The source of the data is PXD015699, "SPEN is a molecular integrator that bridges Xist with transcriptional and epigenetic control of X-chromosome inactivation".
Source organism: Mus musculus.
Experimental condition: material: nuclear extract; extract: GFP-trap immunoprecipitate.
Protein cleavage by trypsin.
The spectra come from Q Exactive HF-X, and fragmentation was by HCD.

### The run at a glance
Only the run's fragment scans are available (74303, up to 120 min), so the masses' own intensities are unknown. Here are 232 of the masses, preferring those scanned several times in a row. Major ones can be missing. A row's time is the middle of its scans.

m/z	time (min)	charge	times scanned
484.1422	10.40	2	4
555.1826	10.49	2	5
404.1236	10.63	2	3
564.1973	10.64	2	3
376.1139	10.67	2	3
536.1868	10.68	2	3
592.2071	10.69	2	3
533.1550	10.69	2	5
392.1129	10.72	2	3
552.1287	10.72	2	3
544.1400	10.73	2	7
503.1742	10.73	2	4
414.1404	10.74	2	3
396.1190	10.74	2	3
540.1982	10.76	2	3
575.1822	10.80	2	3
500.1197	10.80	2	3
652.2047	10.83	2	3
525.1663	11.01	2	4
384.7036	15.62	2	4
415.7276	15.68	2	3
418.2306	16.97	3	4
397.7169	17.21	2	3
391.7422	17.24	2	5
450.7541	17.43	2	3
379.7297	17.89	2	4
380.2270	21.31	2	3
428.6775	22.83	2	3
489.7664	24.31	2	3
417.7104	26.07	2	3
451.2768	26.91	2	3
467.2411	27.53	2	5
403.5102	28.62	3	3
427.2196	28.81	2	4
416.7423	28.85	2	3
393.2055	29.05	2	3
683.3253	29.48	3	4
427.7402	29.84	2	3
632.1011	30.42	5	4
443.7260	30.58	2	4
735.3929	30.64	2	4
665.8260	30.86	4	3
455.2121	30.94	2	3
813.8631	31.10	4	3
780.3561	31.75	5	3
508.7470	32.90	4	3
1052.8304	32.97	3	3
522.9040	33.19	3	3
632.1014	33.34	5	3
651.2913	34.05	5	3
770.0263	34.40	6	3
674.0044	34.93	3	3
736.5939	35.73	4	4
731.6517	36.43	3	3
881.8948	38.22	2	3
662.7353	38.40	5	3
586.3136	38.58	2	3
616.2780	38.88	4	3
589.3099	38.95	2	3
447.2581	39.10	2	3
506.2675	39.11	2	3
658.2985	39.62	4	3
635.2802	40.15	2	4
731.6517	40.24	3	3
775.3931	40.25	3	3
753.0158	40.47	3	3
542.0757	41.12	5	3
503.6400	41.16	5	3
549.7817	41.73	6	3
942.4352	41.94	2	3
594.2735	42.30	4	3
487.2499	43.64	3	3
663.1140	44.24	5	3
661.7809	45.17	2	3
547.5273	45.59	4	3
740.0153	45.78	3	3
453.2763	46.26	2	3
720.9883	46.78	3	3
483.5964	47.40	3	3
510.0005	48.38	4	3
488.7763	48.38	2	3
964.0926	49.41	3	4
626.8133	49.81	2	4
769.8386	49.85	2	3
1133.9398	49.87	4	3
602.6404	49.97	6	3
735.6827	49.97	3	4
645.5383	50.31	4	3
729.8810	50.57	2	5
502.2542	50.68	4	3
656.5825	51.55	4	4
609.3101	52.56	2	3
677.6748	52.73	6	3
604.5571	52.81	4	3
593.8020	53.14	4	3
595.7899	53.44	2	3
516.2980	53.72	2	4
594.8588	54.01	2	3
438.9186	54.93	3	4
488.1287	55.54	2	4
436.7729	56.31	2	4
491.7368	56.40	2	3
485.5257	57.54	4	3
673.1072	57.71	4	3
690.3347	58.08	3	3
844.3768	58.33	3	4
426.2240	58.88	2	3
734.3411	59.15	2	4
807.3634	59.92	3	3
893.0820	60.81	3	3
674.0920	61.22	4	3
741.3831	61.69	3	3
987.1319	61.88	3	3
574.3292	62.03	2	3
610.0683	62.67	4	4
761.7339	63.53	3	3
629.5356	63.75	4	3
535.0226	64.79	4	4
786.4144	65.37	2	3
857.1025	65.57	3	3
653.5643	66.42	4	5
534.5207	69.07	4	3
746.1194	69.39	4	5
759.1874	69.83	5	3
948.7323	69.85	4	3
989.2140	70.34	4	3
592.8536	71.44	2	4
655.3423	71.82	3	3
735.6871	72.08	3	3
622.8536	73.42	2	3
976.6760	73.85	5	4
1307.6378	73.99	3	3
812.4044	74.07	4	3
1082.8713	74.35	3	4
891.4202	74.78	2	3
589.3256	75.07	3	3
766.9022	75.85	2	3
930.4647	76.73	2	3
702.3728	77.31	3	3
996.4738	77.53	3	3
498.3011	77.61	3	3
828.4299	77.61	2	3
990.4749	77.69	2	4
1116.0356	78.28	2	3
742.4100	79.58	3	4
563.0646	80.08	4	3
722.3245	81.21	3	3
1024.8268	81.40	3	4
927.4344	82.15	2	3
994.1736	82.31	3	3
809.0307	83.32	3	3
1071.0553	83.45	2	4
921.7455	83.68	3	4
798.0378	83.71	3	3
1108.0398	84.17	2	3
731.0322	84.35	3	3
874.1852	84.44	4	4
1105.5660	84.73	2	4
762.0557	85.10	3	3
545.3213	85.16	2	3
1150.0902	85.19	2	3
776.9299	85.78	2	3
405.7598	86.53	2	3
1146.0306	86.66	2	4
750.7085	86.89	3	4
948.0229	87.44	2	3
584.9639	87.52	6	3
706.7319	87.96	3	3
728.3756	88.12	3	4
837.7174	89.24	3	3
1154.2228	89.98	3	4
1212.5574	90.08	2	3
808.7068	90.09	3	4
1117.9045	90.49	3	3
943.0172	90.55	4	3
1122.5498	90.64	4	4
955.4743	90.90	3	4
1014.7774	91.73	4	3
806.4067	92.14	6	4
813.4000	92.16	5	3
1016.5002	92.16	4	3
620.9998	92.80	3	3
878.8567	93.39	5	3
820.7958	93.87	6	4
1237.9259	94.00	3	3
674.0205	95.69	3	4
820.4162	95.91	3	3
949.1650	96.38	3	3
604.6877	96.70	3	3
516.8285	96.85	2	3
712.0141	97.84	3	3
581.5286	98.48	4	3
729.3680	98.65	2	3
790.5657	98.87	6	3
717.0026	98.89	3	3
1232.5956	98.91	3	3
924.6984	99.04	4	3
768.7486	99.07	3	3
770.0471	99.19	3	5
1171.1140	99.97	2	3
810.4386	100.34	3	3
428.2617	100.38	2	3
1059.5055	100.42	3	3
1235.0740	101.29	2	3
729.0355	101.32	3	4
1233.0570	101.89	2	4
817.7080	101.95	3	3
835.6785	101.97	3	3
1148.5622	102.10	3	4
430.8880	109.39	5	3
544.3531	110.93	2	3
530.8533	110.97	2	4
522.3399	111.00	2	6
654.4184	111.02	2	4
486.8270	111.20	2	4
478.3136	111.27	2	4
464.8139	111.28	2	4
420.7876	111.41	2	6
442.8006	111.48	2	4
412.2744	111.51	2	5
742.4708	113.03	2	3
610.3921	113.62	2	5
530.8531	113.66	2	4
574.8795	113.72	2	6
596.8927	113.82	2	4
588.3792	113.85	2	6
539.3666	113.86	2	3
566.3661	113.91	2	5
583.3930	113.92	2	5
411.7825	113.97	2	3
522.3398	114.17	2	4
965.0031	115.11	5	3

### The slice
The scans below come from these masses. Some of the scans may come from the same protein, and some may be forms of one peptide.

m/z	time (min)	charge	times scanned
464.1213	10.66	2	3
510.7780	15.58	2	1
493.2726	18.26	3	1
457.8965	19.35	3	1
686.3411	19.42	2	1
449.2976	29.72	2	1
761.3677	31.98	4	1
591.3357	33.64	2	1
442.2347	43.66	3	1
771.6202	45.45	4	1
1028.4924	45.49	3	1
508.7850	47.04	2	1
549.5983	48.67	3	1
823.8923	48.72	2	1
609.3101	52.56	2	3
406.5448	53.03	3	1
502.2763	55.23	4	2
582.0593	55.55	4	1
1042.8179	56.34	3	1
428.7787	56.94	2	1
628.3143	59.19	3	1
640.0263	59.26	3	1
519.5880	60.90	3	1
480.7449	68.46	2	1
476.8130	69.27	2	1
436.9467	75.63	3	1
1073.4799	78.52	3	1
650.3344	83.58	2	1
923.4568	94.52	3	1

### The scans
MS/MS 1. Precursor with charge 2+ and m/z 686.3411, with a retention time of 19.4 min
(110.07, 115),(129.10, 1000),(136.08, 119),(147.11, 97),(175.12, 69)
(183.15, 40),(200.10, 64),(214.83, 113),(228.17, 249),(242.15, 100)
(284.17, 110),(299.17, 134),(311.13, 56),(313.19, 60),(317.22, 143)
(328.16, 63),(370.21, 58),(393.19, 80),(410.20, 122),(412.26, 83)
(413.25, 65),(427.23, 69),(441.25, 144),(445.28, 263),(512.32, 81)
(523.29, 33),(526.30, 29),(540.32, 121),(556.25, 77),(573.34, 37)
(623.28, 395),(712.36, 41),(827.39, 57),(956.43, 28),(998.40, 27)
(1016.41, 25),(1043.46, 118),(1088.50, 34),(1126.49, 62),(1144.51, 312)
Explained peaks: 147.11 (y1 +K), 284.17 (y2 +H), 526.30 (y4 +EL), 712.36 (y6 +AD), 827.39 (y7 +D), 956.43 (y8 +E), 1043.46 (y9 +S), 1144.51 (y10 +T), 228.17 (b2 +VK), 1088.50 (b10), 129.10 (y1-18), 1126.49 (y10-18), 110.07 (Imm-H)
Call: VKTSEDADELHK
Confidence: confident, 99%

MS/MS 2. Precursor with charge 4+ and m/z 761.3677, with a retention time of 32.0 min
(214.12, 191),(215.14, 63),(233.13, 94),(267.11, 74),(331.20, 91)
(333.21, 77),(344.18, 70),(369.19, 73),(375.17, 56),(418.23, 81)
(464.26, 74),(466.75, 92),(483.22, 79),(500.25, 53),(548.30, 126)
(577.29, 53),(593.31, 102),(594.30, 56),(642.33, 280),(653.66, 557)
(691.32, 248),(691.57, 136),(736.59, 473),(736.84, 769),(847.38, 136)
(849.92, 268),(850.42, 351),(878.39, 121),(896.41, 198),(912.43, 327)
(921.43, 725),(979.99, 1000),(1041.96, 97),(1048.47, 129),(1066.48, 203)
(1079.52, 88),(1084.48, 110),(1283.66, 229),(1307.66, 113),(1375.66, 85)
Explained peaks: 548.30 (y5), 849.92 (y15^2+), 979.99 (y17^2+ +PY), 653.66 (y17^3+), 214.12 (b2 +NV), 464.26 (b4 +IH), 593.31 (b5 +E), 896.41 (b8 +SSE), 1084.48 (b10 +ST), 878.39 (b8-18), 483.22 (b9-18^2+), 1066.48 (b10-18), 375.17 (internal PYN), 850.42 (y15^2+ isotope)
Call: NVIHESSESTPYNTNHRDATLQSSNLK
Confidence: probable, 90%

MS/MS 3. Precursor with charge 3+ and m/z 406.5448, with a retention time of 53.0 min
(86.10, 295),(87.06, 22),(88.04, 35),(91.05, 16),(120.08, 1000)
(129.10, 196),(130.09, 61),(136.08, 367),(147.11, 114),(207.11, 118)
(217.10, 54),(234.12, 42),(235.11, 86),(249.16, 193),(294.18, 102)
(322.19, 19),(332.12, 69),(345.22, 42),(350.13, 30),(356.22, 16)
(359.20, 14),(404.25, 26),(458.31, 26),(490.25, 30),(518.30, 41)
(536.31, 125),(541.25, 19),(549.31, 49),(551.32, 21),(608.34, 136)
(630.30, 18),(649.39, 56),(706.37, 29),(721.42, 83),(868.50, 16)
Explained peaks: 147.11 (y1 +K), 404.25 (y3 +KE), 551.32 (y4 +F), 608.34 (y5 +G), 721.42 (y6 +L), 868.50 (y7 +F), 350.13 (b3 +FDS), 129.10 (y1-18), 130.09 (y1-17), 332.12 (b3-18), 235.11 (a2), 86.10 (Imm-L/I), 88.04 (Imm-D), 120.08 (Imm-F)
Call: FDSFLGFKEK
Confidence: confident, 98%

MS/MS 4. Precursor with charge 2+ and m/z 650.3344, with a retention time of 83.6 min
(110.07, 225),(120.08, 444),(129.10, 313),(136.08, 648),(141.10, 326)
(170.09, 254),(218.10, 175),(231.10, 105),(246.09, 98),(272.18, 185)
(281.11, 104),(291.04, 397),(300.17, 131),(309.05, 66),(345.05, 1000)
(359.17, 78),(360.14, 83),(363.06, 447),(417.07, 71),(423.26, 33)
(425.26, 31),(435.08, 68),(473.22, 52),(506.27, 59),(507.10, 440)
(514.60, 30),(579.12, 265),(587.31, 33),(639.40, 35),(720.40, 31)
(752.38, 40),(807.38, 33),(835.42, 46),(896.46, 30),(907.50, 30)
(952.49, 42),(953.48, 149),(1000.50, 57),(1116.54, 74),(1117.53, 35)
Explained peaks: 281.11 (y2 +DF), 752.38 (y6), 1000.50 (y8 +TF), 300.17 (b2 +LW), 272.18 (a2), 120.08 (Imm-F)
Call: LWTFKETLDF
Confidence: unlikely, 35%

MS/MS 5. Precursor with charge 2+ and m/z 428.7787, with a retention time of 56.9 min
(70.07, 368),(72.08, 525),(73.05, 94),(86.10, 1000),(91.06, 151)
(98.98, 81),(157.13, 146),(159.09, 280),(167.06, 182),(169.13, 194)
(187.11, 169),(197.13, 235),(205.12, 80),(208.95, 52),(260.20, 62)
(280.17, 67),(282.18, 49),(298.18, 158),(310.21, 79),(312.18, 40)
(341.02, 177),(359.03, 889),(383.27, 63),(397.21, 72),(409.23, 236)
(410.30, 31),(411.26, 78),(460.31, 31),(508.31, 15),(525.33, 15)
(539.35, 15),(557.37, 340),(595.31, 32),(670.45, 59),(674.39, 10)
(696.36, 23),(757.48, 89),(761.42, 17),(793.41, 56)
Explained peaks: 260.20 (y2 +IK), 460.31 (y4 +SL), 557.37 (y5 +P), 670.45 (y6 +I), 757.48 (y7 +S), 187.11 (b2 +VS), 539.35 (y5-18), 282.18 (b3-18), 280.17 (internal SIP-18), 298.18 (internal SIP), 411.26 (internal IPSL), 70.07 (Imm-P), 72.08 (Imm-V), 86.10 (Imm-L/I)
Call: VSIPSLIK
Confidence: confident, 99%
Looks chimeric with: LAPVLPTWPHR [z=3] - 312.18 (y2), 409.23 (y3), 595.31 (y4), 696.36 (y5), 793.41 (y6)

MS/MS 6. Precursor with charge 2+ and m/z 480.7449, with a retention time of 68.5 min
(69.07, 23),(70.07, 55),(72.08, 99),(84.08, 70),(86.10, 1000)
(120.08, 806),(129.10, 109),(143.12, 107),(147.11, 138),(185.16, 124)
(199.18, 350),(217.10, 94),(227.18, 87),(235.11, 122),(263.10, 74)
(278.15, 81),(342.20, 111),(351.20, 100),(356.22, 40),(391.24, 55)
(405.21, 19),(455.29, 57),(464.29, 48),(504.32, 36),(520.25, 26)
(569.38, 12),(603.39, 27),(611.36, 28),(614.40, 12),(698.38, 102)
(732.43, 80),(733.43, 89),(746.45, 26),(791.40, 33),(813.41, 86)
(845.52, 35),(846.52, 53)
Compared with scan 3, this peptide measures about 257.14 Da lighter. Shared peaks include scan 3's y1. Shifted by that mass: scan 3's y5 to 351.20 (y3 here), y6 to 464.29 (y4 here), y7 to 611.36 (y5 here).
Explained peaks: 147.11 (y1 +K), 351.20 (y3 +GF), 464.29 (y4 +L), 611.36 (y5 +F), 698.38 (y6 +S), 813.41 (y7 +D), 263.10 (b2 +FD), 129.10 (y1-18), 235.11 (a2), 405.21 (internal SFLG), 84.08 (Imm-K-17), 86.10 (Imm-L/I), 120.08 (Imm-F)
Call: FDSFLGFK
Confidence: confident, 99%
Looks chimeric with: IVEILLMK [z=2] - 278.15 (y2), 342.20 (b3), 391.24 (y3), 455.29 (b4), 504.32 (y4), 746.45 (y6), 845.52 (y7)

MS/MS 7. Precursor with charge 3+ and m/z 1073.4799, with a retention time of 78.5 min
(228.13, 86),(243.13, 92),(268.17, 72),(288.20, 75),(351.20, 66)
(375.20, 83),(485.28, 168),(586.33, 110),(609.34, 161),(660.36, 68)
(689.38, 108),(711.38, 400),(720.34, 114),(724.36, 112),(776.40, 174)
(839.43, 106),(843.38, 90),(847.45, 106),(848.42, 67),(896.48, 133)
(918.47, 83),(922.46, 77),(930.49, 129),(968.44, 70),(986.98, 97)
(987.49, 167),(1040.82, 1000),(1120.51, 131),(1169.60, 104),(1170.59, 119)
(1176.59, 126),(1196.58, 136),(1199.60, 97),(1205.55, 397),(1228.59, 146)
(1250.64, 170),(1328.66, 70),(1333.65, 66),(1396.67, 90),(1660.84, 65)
Explained peaks: 609.34 (y5), 724.36 (y6 +D), 720.34 (y12^2+), 843.38 (y14^2+ +MD), 1205.55 (y21^2+), 1120.51 (b10), 968.44 (b17^2+), 711.38 (b7-98), 1040.82 (precursor-98^3+)
Call: LSDRLGS(ph)PVDGLQDMDRDDLTDDSVFTR
Confidence: probable, 85%

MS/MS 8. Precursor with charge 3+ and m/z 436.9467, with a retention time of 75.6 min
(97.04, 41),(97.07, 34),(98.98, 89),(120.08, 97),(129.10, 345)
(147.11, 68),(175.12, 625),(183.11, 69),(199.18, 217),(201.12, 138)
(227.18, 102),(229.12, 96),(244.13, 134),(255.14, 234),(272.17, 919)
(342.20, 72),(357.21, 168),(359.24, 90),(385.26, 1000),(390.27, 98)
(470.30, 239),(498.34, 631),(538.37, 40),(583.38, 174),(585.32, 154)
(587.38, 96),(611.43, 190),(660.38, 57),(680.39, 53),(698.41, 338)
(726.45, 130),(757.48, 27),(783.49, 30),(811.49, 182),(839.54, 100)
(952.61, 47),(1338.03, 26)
Explained peaks: 175.12 (y1 +R), 272.17 (y2 +P), 385.26 (y3 +I), 498.34 (y4 +I), 611.43 (y5 +L), 726.45 (y6 +D), 839.54 (y7 +I), 952.61 (y8 +I), 229.12 (b2 +LD), 357.21 (b3 +K), 470.30 (b4 +I), 583.38 (b5 +I), 698.41 (b6 +D), 811.49 (b7 +L), 255.14 (y2-17), 680.39 (b6-18), 201.12 (a2), 783.49 (a7), 199.18 (internal II-28), 227.18 (internal II), 244.13 (internal DK), 342.20 (internal IID)
Call: LDKIIDLIIPR
Confidence: confident, 99%

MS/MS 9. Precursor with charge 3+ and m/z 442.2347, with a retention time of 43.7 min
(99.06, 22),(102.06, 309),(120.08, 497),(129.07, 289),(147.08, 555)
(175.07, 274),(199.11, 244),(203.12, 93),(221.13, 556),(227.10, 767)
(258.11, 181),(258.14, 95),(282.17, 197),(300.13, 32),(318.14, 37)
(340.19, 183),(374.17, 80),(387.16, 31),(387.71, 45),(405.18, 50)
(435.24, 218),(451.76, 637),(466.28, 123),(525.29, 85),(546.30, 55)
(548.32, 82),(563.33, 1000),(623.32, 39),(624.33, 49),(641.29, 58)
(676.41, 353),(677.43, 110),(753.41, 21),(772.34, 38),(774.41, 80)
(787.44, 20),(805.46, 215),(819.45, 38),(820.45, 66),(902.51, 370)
Explained peaks: 466.28 (y3 +YRK), 563.33 (y4 +P), 282.17 (y4^2+), 676.41 (y5 +L), 805.46 (y6 +E), 902.51 (y7 +P), 451.76 (y7^2+), 525.29 (y8^2+ +F), 175.07 (b2 +SS), 546.30 (y4-17), 787.44 (y6-18), 258.11 (b3-18), 405.18 (b4-18), 147.08 (a2), 199.11 (internal PE-28), 227.10 (internal PE), 340.19 (internal PEL), 374.17 (internal FPE), 102.06 (Imm-E), 120.08 (Imm-F)
Call: SSTFPELPYRK
Confidence: confident, 99%

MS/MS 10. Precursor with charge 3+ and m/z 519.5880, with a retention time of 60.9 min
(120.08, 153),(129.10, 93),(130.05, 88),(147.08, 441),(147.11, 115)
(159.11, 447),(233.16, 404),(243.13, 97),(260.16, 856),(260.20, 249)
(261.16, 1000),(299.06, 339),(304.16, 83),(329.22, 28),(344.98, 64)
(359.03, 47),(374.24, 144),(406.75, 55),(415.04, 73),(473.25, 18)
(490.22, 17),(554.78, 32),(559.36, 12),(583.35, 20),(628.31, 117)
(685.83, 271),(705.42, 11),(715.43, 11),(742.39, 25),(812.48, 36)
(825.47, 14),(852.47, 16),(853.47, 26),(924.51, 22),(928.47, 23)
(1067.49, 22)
Explained peaks: 304.16 (y2 +ER), 490.22 (y4 +GE), 473.25 (y7^2+ +WLR), 554.78 (y8^2+ +Y), 628.31 (y9^2+ +F), 685.83 (y10^2+ +D), 928.47 (y7-17), 159.11 (a2), 120.08 (Imm-F)
Call: SVDFYWLRGEER
Confidence: confident, 99%

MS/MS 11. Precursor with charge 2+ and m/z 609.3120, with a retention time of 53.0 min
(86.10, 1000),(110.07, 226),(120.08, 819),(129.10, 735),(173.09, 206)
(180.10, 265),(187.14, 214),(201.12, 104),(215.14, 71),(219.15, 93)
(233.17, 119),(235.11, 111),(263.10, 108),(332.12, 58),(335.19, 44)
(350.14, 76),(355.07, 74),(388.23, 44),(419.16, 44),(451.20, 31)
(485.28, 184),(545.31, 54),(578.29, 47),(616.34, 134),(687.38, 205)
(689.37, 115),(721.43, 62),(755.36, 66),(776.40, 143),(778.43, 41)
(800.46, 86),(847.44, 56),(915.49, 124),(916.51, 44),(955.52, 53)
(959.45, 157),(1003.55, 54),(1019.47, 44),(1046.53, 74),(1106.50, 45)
Compared with scan 6, this peptide measures about 257.13 Da heavier. Recurring here: that scan's b2. Shifted by that mass: that scan's y4 to 721.43 (y6 here), y6 to 955.52 (y8 here).
Explained peaks: 721.43 (y6), 955.52 (y8 +SF), 263.10 (b2 +FD), 350.14 (b3 +S), 129.10 (y1-18), 332.12 (b3-18), 235.11 (a2), 86.10 (Imm-L/I), 120.08 (Imm-F)
Call: FDSFLGFKEK
Confidence: probable, 90%

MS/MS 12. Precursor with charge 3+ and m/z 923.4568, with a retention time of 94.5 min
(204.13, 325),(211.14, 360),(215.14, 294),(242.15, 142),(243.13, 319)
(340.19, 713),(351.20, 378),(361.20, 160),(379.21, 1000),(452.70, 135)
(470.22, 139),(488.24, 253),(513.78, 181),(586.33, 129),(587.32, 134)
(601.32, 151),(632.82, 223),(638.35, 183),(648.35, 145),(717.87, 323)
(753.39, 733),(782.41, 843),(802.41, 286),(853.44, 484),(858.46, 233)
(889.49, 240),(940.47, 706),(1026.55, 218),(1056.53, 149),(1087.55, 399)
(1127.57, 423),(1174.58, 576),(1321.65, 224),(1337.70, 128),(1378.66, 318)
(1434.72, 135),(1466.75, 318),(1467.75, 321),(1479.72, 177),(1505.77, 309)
Explained peaks: 204.13 (y2 +GK), 351.20 (y3 +F), 638.35 (y6 +SSL), 782.41 (y8 +GS), 853.44 (y9 +A), 940.47 (y10 +S), 1087.55 (y11 +F), 1174.58 (y12 +S), 1321.65 (y13 +F), 1378.66 (y14 +G), 1479.72 (y15 +T), 243.13 (b2 +IE), 488.24 (b5 +SSA), 601.32 (b6 +L), 858.46 (b9 +GSL), 470.22 (b5-18), 215.14 (a2), 242.15 (internal ALG)
Call: IESSALGSLSSGSLTGFSFSAGSSSLFGK
Confidence: confident, 99%

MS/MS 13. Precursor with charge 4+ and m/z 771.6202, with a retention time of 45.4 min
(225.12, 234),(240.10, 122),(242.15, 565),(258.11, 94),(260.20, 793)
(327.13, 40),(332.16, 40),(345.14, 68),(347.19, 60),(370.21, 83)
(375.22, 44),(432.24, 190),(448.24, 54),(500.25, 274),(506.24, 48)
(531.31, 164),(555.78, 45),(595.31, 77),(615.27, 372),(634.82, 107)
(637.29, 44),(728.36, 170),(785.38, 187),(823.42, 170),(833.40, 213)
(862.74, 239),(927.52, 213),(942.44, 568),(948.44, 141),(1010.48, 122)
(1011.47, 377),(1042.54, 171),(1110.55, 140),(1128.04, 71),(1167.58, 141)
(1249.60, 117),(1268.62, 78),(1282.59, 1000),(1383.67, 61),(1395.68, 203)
Explained peaks: 347.19 (y3 +AEK), 448.24 (y4 +T), 595.31 (y5 +F), 823.42 (y7 +VE), 1167.58 (y10 +SEK), 1268.62 (y11 +T), 634.82 (y11^2+), 1383.67 (y12 +D), 1010.48 (y18^2+), 1249.60 (y22^2+), 833.40 (y22^3+), 242.15 (b2 +LQ), 370.21 (b3 +Q), 225.12 (b2-17), 1395.68 (b25-18^2+), 327.13 (internal QES-18), 332.16 (internal SPF), 345.14 (internal QES)
Call: LQQESPFSFHGNKAEDTSEKVEFTAEK
Confidence: probable, 90%
Looks chimeric with: REVDDLGPEVGDIK [z=2] - 260.20 (y2), 375.22 (y3), 432.24 (y4), 500.25 (b4), 531.31 (y5), 615.27 (b5), 728.36 (b6), 785.38 (b7), 927.52 (y9), 1011.47 (b9), 1042.54 (y10), 1110.55 (b10), 1282.59 (b12)

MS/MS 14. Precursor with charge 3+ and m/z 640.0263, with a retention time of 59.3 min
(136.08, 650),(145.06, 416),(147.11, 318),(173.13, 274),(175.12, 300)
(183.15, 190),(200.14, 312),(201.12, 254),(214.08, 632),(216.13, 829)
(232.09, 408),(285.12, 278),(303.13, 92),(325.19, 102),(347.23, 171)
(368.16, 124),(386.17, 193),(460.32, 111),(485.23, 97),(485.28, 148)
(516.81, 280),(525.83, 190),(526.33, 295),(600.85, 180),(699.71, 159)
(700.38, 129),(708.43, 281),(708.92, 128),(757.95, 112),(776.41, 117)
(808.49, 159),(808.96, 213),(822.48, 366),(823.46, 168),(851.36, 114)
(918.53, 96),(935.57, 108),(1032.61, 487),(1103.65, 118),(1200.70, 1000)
Explained peaks: 147.11 (y1 +K), 347.23 (y3 +SI), 460.32 (y4 +L), 708.43 (y6 +TF), 822.48 (y7 +N), 935.57 (y8 +L), 1032.61 (y9 +P), 516.81 (y9^2+), 1103.65 (y10 +A), 1200.70 (y11 +P), 600.85 (y11^2+), 757.95 (y14^2+ +VSK), 145.06 (b2 +SG), 232.09 (b3 +S), 303.13 (b4 +A), 918.53 (y8-17), 214.08 (b3-18), 285.12 (b4-18), 386.17 (b5-18), 173.13 (internal TV-28), 201.12 (internal TV), 216.13 (internal SK), 325.19 (internal PLN)
Call: SGSATVSKPAPLNTFLSIK
Confidence: confident, 99%

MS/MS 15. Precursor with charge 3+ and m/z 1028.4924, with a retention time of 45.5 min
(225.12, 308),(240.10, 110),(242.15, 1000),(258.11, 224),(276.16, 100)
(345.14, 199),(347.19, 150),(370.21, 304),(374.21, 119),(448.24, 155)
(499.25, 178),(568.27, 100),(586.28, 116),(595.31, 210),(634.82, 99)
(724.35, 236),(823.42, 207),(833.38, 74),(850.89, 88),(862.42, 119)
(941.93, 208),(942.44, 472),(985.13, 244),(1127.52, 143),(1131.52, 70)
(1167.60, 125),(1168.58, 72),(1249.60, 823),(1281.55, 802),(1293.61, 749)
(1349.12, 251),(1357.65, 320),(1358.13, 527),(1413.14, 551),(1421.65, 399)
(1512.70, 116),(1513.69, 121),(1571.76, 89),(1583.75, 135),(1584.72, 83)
The same neutral mass as scan 13, in a different charge state and at about the same time. Shared peaks include scan 13's b3, y3, y4, y5, y7, y10, y11^2+ and y22^2+.
Explained peaks: 276.16 (y2 +EK), 347.19 (y3 +A), 448.24 (y4 +T), 595.31 (y5 +F), 724.35 (y6 +E), 823.42 (y7 +V), 1167.60 (y10 +SEK), 634.82 (y11^2+ +T), 1512.70 (y13 +ED), 1583.75 (y14 +A), 1127.52 (y20^2+), 1249.60 (y22^2+ +PF), 1357.65 (y24^2+ +ES), 1421.65 (y25^2+ +Q), 242.15 (b2 +LQ), 370.21 (b3 +Q), 499.25 (b4 +E), 586.28 (b5 +S), 1571.76 (b14), 850.89 (b15^2+ +E), 1349.12 (y24-17^2+), 1413.14 (y25-17^2+), 225.12 (b2-17), 568.27 (b5-18), 240.10 (internal QE-18), 258.11 (internal QE), 345.14 (internal QES)
Call: LQQESPFSFHGNKAEDTSEKVEFTAEK
Confidence: confident, 99%

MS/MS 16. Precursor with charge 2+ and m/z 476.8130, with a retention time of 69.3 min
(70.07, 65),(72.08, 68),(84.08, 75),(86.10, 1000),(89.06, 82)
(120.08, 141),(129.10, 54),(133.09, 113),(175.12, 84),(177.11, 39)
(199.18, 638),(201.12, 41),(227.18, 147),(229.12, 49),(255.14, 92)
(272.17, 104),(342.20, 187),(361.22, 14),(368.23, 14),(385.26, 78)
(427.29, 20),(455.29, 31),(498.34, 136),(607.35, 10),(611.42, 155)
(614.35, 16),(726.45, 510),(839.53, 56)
Against scan 8, this peptide measures about 356.21 Da lighter. Shared peaks include scan 8's y1, y2, y3, y4, y5, y6 and y7. Moved by the same mass: scan 8's b5 to 227.18 (b2 here), b6 to 342.20 (b3 here), b7 to 455.29 (b4 here).
Explained peaks: 175.12 (y1 +R), 272.17 (y2 +P), 385.26 (y3 +I), 498.34 (y4 +I), 611.42 (y5 +L), 726.45 (y6 +D), 839.53 (y7 +I), 227.18 (b2 +II), 342.20 (b3 +D), 455.29 (b4 +L), 255.14 (y2-17), 368.23 (y3-17), 199.18 (a2), 427.29 (a4), 201.12 (internal ID-28), 229.12 (internal ID), 70.07 (Imm-P), 86.10 (Imm-L/I)
Call: IIDLIIPR
Confidence: confident, 99%

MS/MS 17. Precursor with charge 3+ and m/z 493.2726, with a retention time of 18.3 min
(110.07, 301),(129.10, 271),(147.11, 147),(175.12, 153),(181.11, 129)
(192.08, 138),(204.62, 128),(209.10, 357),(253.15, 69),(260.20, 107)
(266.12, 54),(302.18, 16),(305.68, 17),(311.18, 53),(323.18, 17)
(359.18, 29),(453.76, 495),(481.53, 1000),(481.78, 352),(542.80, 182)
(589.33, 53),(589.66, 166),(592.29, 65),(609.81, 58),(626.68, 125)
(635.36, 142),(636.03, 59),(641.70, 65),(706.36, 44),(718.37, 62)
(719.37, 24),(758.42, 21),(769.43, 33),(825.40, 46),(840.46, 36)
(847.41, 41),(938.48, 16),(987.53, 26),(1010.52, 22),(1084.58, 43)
Explained peaks: 147.11 (y1 +K), 260.20 (y2 +L), 769.43 (y6), 840.46 (y7 +A), 987.53 (y8 +F), 1084.58 (y9 +P), 542.80 (y9^2+), 635.36 (y11^2+ +GK), 209.10 (b2 +AH), 266.12 (b3 +G), 609.81 (b11^2+), 129.10 (y1-18), 181.11 (a2), 323.18 (internal HGK), 110.07 (Imm-H)
Call: AHGKPFAHRSELK
Confidence: confident, 99%

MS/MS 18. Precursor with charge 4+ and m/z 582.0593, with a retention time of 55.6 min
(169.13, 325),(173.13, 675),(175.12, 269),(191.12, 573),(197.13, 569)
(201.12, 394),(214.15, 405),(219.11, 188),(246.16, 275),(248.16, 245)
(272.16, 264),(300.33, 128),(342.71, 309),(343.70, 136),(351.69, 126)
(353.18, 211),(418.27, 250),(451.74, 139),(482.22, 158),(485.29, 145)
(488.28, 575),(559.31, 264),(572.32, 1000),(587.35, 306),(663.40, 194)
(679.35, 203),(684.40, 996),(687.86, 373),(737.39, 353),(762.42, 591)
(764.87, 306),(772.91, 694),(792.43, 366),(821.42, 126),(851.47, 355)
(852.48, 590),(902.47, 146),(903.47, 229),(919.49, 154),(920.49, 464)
Explained peaks: 175.12 (y1 +R), 246.16 (y2 +A), 488.28 (y4 +LE), 587.35 (y5 +V), 684.40 (y6 +P), 342.71 (y6^2+), 764.87 (b14^2+), 821.42 (b15^2+ +I)
Call: (pyro)-QALHSGQNHLKEMAIPVLEAR
Confidence: probable, 90%

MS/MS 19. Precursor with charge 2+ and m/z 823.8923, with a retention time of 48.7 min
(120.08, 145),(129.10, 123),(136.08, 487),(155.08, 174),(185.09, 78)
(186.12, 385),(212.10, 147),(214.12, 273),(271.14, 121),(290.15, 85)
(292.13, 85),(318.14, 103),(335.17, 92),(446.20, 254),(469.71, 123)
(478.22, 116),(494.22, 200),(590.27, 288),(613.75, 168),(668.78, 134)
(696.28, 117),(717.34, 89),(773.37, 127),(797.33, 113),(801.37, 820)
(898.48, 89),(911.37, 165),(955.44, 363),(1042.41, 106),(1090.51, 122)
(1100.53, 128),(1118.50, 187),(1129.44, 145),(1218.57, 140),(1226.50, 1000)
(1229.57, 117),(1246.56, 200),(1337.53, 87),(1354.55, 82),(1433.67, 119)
Explained peaks: 898.48 (y9), 1100.53 (y11 +SD), 1229.57 (y12 +E), 1433.67 (y14 +GF), 717.34 (y14^2+), 214.12 (b2 +NV), 271.14 (b3 +G), 129.10 (y1-18), 186.12 (a2), 120.08 (Imm-F)
Call: NVGFESDSGGAFKGFK
Confidence: probable, 90%
Looks chimeric with: RNSMTPNPGYQPSMNTSDMMGR [z=3] - 494.22 (y4), 590.27 (b5), 696.28 (y6), 797.33 (y7), 801.37 (b7), 911.37 (y8), 955.44 (b9), 1042.41 (y9), 1118.50 (b10), 1129.44 (y10), 1226.50 (y11), 1246.56 (b11), 1354.55 (y12)

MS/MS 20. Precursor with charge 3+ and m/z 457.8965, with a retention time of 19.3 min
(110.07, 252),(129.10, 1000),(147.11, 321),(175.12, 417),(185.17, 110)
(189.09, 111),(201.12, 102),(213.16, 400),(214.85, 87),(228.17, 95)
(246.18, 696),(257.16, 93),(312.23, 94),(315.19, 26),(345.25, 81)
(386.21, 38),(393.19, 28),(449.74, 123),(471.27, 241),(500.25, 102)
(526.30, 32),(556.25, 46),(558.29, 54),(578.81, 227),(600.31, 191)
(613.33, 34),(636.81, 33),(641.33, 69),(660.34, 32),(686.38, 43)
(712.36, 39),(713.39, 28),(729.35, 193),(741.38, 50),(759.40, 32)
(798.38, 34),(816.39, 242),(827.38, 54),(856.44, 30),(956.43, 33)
Same neutral mass as scan 1, at another charge and at about the same time. Shared peaks include scan 1's b2, y1, y4, y6, y7 and y8.
Explained peaks: 147.11 (y1 +K), 526.30 (y4 +ELH), 641.33 (y5 +D), 712.36 (y6 +A), 827.38 (y7 +D), 956.43 (y8 +E), 636.81 (y11^2+ +KTS), 228.17 (b2 +VK), 129.10 (y1-18), 110.07 (Imm-H)
Call: VKTSEDADELHK
Confidence: confident, 99%

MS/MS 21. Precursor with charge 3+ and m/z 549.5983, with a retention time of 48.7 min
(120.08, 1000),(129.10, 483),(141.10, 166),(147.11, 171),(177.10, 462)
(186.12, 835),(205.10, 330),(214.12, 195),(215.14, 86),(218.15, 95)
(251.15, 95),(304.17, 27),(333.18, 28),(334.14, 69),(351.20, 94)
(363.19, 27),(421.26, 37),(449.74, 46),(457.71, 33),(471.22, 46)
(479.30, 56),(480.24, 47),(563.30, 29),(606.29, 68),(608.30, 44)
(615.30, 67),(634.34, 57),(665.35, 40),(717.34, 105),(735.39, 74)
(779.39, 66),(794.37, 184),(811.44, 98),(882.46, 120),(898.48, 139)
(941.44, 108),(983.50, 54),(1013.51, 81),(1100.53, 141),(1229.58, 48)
Same neutral mass as scan 19, at another charge and at about the same time. Shared peaks include that scan's b2, y9, y11, y12 and y14^2+.
Explained peaks: 147.11 (y1 +K), 351.20 (y3 +GF), 479.30 (y4 +K), 811.44 (y8), 898.48 (y9 +S), 449.74 (y9^2+), 1013.51 (y10 +D), 1100.53 (y11 +S), 1229.58 (y12 +E), 615.30 (y12^2+), 717.34 (y14^2+ +GF), 214.12 (b2 +NV), 129.10 (y1-18), 606.29 (y12-18^2+), 186.12 (a2), 177.10 (internal GF-28), 205.10 (internal GF), 334.14 (internal GFE), 120.08 (Imm-F)
Call: NVGFESDSGGAFKGFK
Confidence: confident, 99%

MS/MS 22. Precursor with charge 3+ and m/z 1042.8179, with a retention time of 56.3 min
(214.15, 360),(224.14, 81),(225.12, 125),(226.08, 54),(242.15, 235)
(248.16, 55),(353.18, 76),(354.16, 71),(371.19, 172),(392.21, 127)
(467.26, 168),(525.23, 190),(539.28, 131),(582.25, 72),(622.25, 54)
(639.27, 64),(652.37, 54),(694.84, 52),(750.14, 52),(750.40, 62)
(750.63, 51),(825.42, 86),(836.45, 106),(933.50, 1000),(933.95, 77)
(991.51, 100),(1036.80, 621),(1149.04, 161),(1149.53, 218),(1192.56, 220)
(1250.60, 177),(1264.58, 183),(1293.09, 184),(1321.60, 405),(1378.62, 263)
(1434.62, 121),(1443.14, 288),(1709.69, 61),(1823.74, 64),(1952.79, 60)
Explained peaks: 248.16 (y2 +TK), 392.21 (y4 +GS), 539.28 (y5 +F), 652.37 (y6 +L), 836.45 (y8 +PS), 933.50 (y9 +P), 467.26 (y9^2+), 1250.60 (y12 +GME), 825.42 (y16^2+), 1149.04 (y22^2+), 1192.56 (y23^2+ +S), 1264.58 (y25^2+ +GS), 1293.09 (y26^2+ +G), 1321.60 (y27^2+ +G), 1378.62 (y28^2+ +N), 1443.14 (y29^2+ +E), 242.15 (b2 +QL), 371.19 (b3 +E), 1434.62 (y29-17^2+), 224.14 (b2-18), 225.12 (b2-17), 353.18 (b3-18), 354.16 (b3-17), 525.23 (b5-17), 582.25 (b6-17), 639.27 (b7-17), 214.15 (a2), 1036.80 (precursor-18^3+)
Call: QLENGGGSSSESQTDRATAGMEPPSLFGSTK
Confidence: confident, 99%

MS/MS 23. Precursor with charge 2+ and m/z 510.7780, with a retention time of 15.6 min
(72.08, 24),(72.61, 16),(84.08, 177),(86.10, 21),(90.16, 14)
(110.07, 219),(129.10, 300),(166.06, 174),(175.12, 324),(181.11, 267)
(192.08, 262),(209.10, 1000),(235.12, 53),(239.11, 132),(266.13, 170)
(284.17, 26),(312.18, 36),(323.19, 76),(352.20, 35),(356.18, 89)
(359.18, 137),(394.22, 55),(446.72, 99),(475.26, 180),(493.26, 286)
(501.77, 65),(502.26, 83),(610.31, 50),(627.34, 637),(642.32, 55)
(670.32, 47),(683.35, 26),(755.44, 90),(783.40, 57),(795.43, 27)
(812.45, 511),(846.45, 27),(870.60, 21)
Relative to scan 17, this peptide measures about 457.25 Da lighter. Shared peaks include scan 17's b2 and b3. Shifted by that mass: scan 17's y6 to 312.18 (y2 here), y9 to 627.34 (y5 here).
Explained peaks: 175.12 (y1 +R), 312.18 (y2 +H), 627.34 (y5 +PFA), 755.44 (y6 +K), 812.45 (y7 +G), 475.26 (y8^2+ +H), 209.10 (b2 +AH), 266.13 (b3 +G), 394.22 (b4 +K), 846.45 (b8), 610.31 (y5-17), 795.43 (y7-17), 181.11 (a2), 502.26 (precursor-17^2+), 323.19 (internal HGK), 84.08 (Imm-K-17), 110.07 (Imm-H)
Call: AHGKPFAHR
Confidence: confident, 99%

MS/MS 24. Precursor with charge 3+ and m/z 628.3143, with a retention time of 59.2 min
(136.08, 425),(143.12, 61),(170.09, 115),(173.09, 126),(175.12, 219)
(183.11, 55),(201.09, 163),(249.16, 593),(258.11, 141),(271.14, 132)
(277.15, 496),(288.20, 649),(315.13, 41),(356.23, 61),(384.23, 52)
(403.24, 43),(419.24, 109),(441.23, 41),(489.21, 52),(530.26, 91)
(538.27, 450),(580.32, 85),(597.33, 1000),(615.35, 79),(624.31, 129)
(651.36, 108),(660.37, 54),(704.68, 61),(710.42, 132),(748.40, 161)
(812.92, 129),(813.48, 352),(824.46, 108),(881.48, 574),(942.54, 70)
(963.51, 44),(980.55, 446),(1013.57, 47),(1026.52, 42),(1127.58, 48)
Explained peaks: 175.12 (y1 +R), 538.27 (y4 +PHE), 651.36 (y5 +L), 1127.58 (y9), 201.09 (b2 +AE), 258.11 (b3 +G), 173.09 (a2)
Call: AEGLEQQTDFLLPHER
Confidence: confident, 99%
Looks chimeric with: IYVGNLPPDIR [z=2] - 277.15 (b2), 288.20 (y2), 597.33 (y5), 660.37 (b6), 710.42 (y6), 824.46 (y7), 881.48 (y8), 980.55 (y9)

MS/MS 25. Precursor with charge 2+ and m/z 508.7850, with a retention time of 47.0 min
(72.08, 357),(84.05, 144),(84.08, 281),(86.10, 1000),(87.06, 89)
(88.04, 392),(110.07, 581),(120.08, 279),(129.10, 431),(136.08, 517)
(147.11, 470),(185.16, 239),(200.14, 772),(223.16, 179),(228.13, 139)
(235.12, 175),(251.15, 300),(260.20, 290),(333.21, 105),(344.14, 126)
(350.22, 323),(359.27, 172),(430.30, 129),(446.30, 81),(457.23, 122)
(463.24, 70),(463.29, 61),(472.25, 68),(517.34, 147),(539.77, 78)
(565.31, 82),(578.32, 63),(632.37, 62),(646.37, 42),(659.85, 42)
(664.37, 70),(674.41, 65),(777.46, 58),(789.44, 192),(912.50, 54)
Explained peaks: 147.11 (y1 +K), 333.21 (y3 +VS), 446.30 (y4 +L), 674.41 (y6 +EV), 789.44 (y7 +D), 228.13 (b2 +NL), 129.10 (y1-18), 87.06 (a1), 200.14 (a2), 344.14 (internal DEV), 457.23 (internal LDEV), 72.08 (Imm-V), 84.05 (Imm-E-18), 84.08 (Imm-K-17), 86.10 (Imm-L/I), 88.04 (Imm-D)
Call: NLDEVLVSK
Confidence: confident, 99%

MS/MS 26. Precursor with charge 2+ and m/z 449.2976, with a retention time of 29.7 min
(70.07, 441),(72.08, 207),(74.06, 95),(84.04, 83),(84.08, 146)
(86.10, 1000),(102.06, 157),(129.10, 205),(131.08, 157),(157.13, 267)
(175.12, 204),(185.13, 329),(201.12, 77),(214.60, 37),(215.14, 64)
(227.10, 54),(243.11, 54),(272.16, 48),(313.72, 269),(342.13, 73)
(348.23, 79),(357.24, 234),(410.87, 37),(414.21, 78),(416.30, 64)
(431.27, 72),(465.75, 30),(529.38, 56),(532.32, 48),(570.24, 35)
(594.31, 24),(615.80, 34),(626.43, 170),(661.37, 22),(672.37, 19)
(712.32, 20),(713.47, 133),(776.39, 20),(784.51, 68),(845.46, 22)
Explained peaks: 175.12 (y1 +R), 416.30 (y3 +LK), 529.38 (y4 +L), 626.43 (y5 +P), 313.72 (y5^2+), 713.47 (y6 +S), 357.24 (y6^2+), 784.51 (y7 +A), 185.13 (b2 +LA), 272.16 (b3 +S), 348.23 (y6-18^2+), 157.13 (a2), 70.07 (Imm-P), 84.08 (Imm-K-17), 86.10 (Imm-L/I)
Call: LASPLLKR
Confidence: confident, 99%
Looks chimeric with: IPEDLDETAGRK [z=3] - 431.27 (y4), 532.32 (y5), 661.37 (y6), 776.39 (y7)

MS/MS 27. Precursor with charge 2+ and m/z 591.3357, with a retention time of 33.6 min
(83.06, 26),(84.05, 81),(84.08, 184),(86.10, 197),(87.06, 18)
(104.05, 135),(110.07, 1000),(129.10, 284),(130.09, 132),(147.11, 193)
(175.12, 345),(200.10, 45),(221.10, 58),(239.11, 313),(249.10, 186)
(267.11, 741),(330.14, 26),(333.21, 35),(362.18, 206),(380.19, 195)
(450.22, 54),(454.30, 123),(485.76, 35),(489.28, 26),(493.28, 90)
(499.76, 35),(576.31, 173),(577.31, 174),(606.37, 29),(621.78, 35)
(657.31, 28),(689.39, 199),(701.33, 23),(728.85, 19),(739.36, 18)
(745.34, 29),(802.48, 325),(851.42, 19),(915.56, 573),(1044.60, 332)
Explained peaks: 175.12 (y1 +R), 489.28 (y4 +QSV), 576.31 (y5 +S), 689.39 (y6 +L), 802.48 (y7 +L), 915.56 (y8 +I), 1044.60 (y9 +E), 267.11 (b2 +HE), 380.19 (b3 +I), 493.28 (b4 +L), 606.37 (b5 +L), 249.10 (b2-18), 362.18 (b3-18), 239.11 (a2), 84.05 (Imm-E-18), 86.10 (Imm-L/I), 110.07 (Imm-H)
Call: HEILLSQSVR
Confidence: confident, 99%

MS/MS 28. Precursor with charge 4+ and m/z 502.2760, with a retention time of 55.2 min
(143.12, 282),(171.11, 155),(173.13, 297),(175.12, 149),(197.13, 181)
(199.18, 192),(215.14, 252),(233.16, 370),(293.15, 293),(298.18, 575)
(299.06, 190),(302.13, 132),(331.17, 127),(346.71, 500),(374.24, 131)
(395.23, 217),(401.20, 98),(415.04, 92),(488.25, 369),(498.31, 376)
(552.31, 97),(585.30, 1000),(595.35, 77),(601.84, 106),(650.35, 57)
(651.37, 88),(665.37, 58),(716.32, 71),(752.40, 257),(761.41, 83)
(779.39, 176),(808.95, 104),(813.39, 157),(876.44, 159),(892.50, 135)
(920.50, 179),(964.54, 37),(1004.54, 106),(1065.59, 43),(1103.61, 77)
Explained peaks: 374.24 (y4), 761.41 (y8), 876.44 (y9 +D), 1004.54 (y10 +K), 1103.61 (y11 +V), 552.31 (y11^2+), 601.84 (y12^2+ +V), 651.37 (y13^2+ +V), 752.40 (y15^2+ +SD), 808.95 (y16^2+ +I), 233.16 (a2)
Call: LFEISDVVVKDSGKDVGAK
Confidence: confident, 99%
Looks chimeric with: DIRLPPPMPPSER [z=3] - 175.12 (y1), 488.25 (y4), 498.31 (b4), 585.30 (y5), 595.35 (b5), 813.39 (y7), 920.50 (b8)

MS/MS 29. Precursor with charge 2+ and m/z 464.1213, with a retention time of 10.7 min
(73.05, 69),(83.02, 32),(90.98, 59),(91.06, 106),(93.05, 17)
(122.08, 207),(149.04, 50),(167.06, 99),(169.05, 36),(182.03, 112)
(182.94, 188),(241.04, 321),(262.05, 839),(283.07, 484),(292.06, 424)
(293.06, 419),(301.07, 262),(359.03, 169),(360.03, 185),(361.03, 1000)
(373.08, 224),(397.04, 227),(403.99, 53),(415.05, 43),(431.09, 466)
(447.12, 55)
Explained peaks: -
Call: unassigned

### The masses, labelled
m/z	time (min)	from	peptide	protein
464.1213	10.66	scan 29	unassigned	-
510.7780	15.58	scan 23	AHGKPFAHR	Aldh18a1
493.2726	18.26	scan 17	AHGKPFAHRSELK	Aldh18a1
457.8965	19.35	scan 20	VKTSEDADELHK	Nup50
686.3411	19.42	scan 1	VKTSEDADELHK	Nup50
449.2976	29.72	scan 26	LASPLLKR	Aldh18a1
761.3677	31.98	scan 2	NVIHESSESTPYNTNHRDATLQSSNLK	Rex2
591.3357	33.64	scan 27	HEILLSQSVR	Aldh18a1
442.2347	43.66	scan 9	SSTFPELPYRK	Farsb
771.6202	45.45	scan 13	LQQESPFSFHGNKAEDTSEKVEFTAEK	Nup50
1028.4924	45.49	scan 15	LQQESPFSFHGNKAEDTSEKVEFTAEK	Nup50
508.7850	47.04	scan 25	NLDEVLVSK	a variant or close relative of Rex2
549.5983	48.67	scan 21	NVGFESDSGGAFKGFK	Nup50
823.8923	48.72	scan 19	NVGFESDSGGAFKGFK	Nup50
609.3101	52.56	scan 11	FDSFLGFKEK	Znf318
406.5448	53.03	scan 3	FDSFLGFKEK	Znf318
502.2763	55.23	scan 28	LFEISDVVVKDSGKDVGAK	Farsb
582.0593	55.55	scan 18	(pyro)-QALHSGQNHLKEMAIPVLEAR	Aldh18a1
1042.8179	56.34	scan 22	QLENGGGSSSESQTDRATAGMEPPSLFGSTK	Nup50
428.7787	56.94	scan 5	VSIPSLIK	Znf318
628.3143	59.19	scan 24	AEGLEQQTDFLLPHER	Znf318
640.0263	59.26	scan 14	SGSATVSKPAPLNTFLSIK	Znf318
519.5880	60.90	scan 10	SVDFYWLRGEER	Mrps30
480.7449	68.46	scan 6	FDSFLGFK	Znf318
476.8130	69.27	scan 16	IIDLIIPR	Aldh18a1
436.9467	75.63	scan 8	LDKIIDLIIPR	Aldh18a1
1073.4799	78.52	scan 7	LSDRLGS(ph)PVDGLQDMDRDDLTDDSVFTR	Znf318
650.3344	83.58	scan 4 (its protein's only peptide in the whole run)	LWTFKETLDF (only a guess)	Nfx1, if the peptide is right (rests on one peptide)
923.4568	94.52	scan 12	IESSALGSLSSGSLTGFSFSAGSSSLFGK	Nup50

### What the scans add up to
- Scans 1, 12, 13, 15, 19, 20, 21 and 22: 5 peptides of Nuclear pore complex protein Nup50 (Nup50, Q9JIH2). These scans cover residues 47-62, 199-256, 275-303 and 447-458 of its 466 residues.
- Scans 2 and 25: 2 peptides of Reduced expression 2 (Rex2, A2AWF2) or of its close relatives.
- Scans 3, 5, 6, 7, 11, 14 and 24: 6 peptides of Zinc finger protein 318 (Znf318, Q99PP2). These scans cover residues 199-226, 500-509, 514-529, 888-895 and 1387-1405 of its 2237 residues.
- Scans 8, 16, 17, 18, 23, 26 and 27: 7 peptides of Delta-1-pyrroline-5-carboxylate synthase (Aldh18a1, Q9Z110). These scans cover residues 56-68, 129-159, 418-425 and 548-558 of its 795 residues.
- Scans 9 and 28: 2 peptides of Phenylalanine--tRNA ligase beta subunit (Farsb, Q9WUA2). These scans cover residues 296-306 and 474-492 of its 589 residues.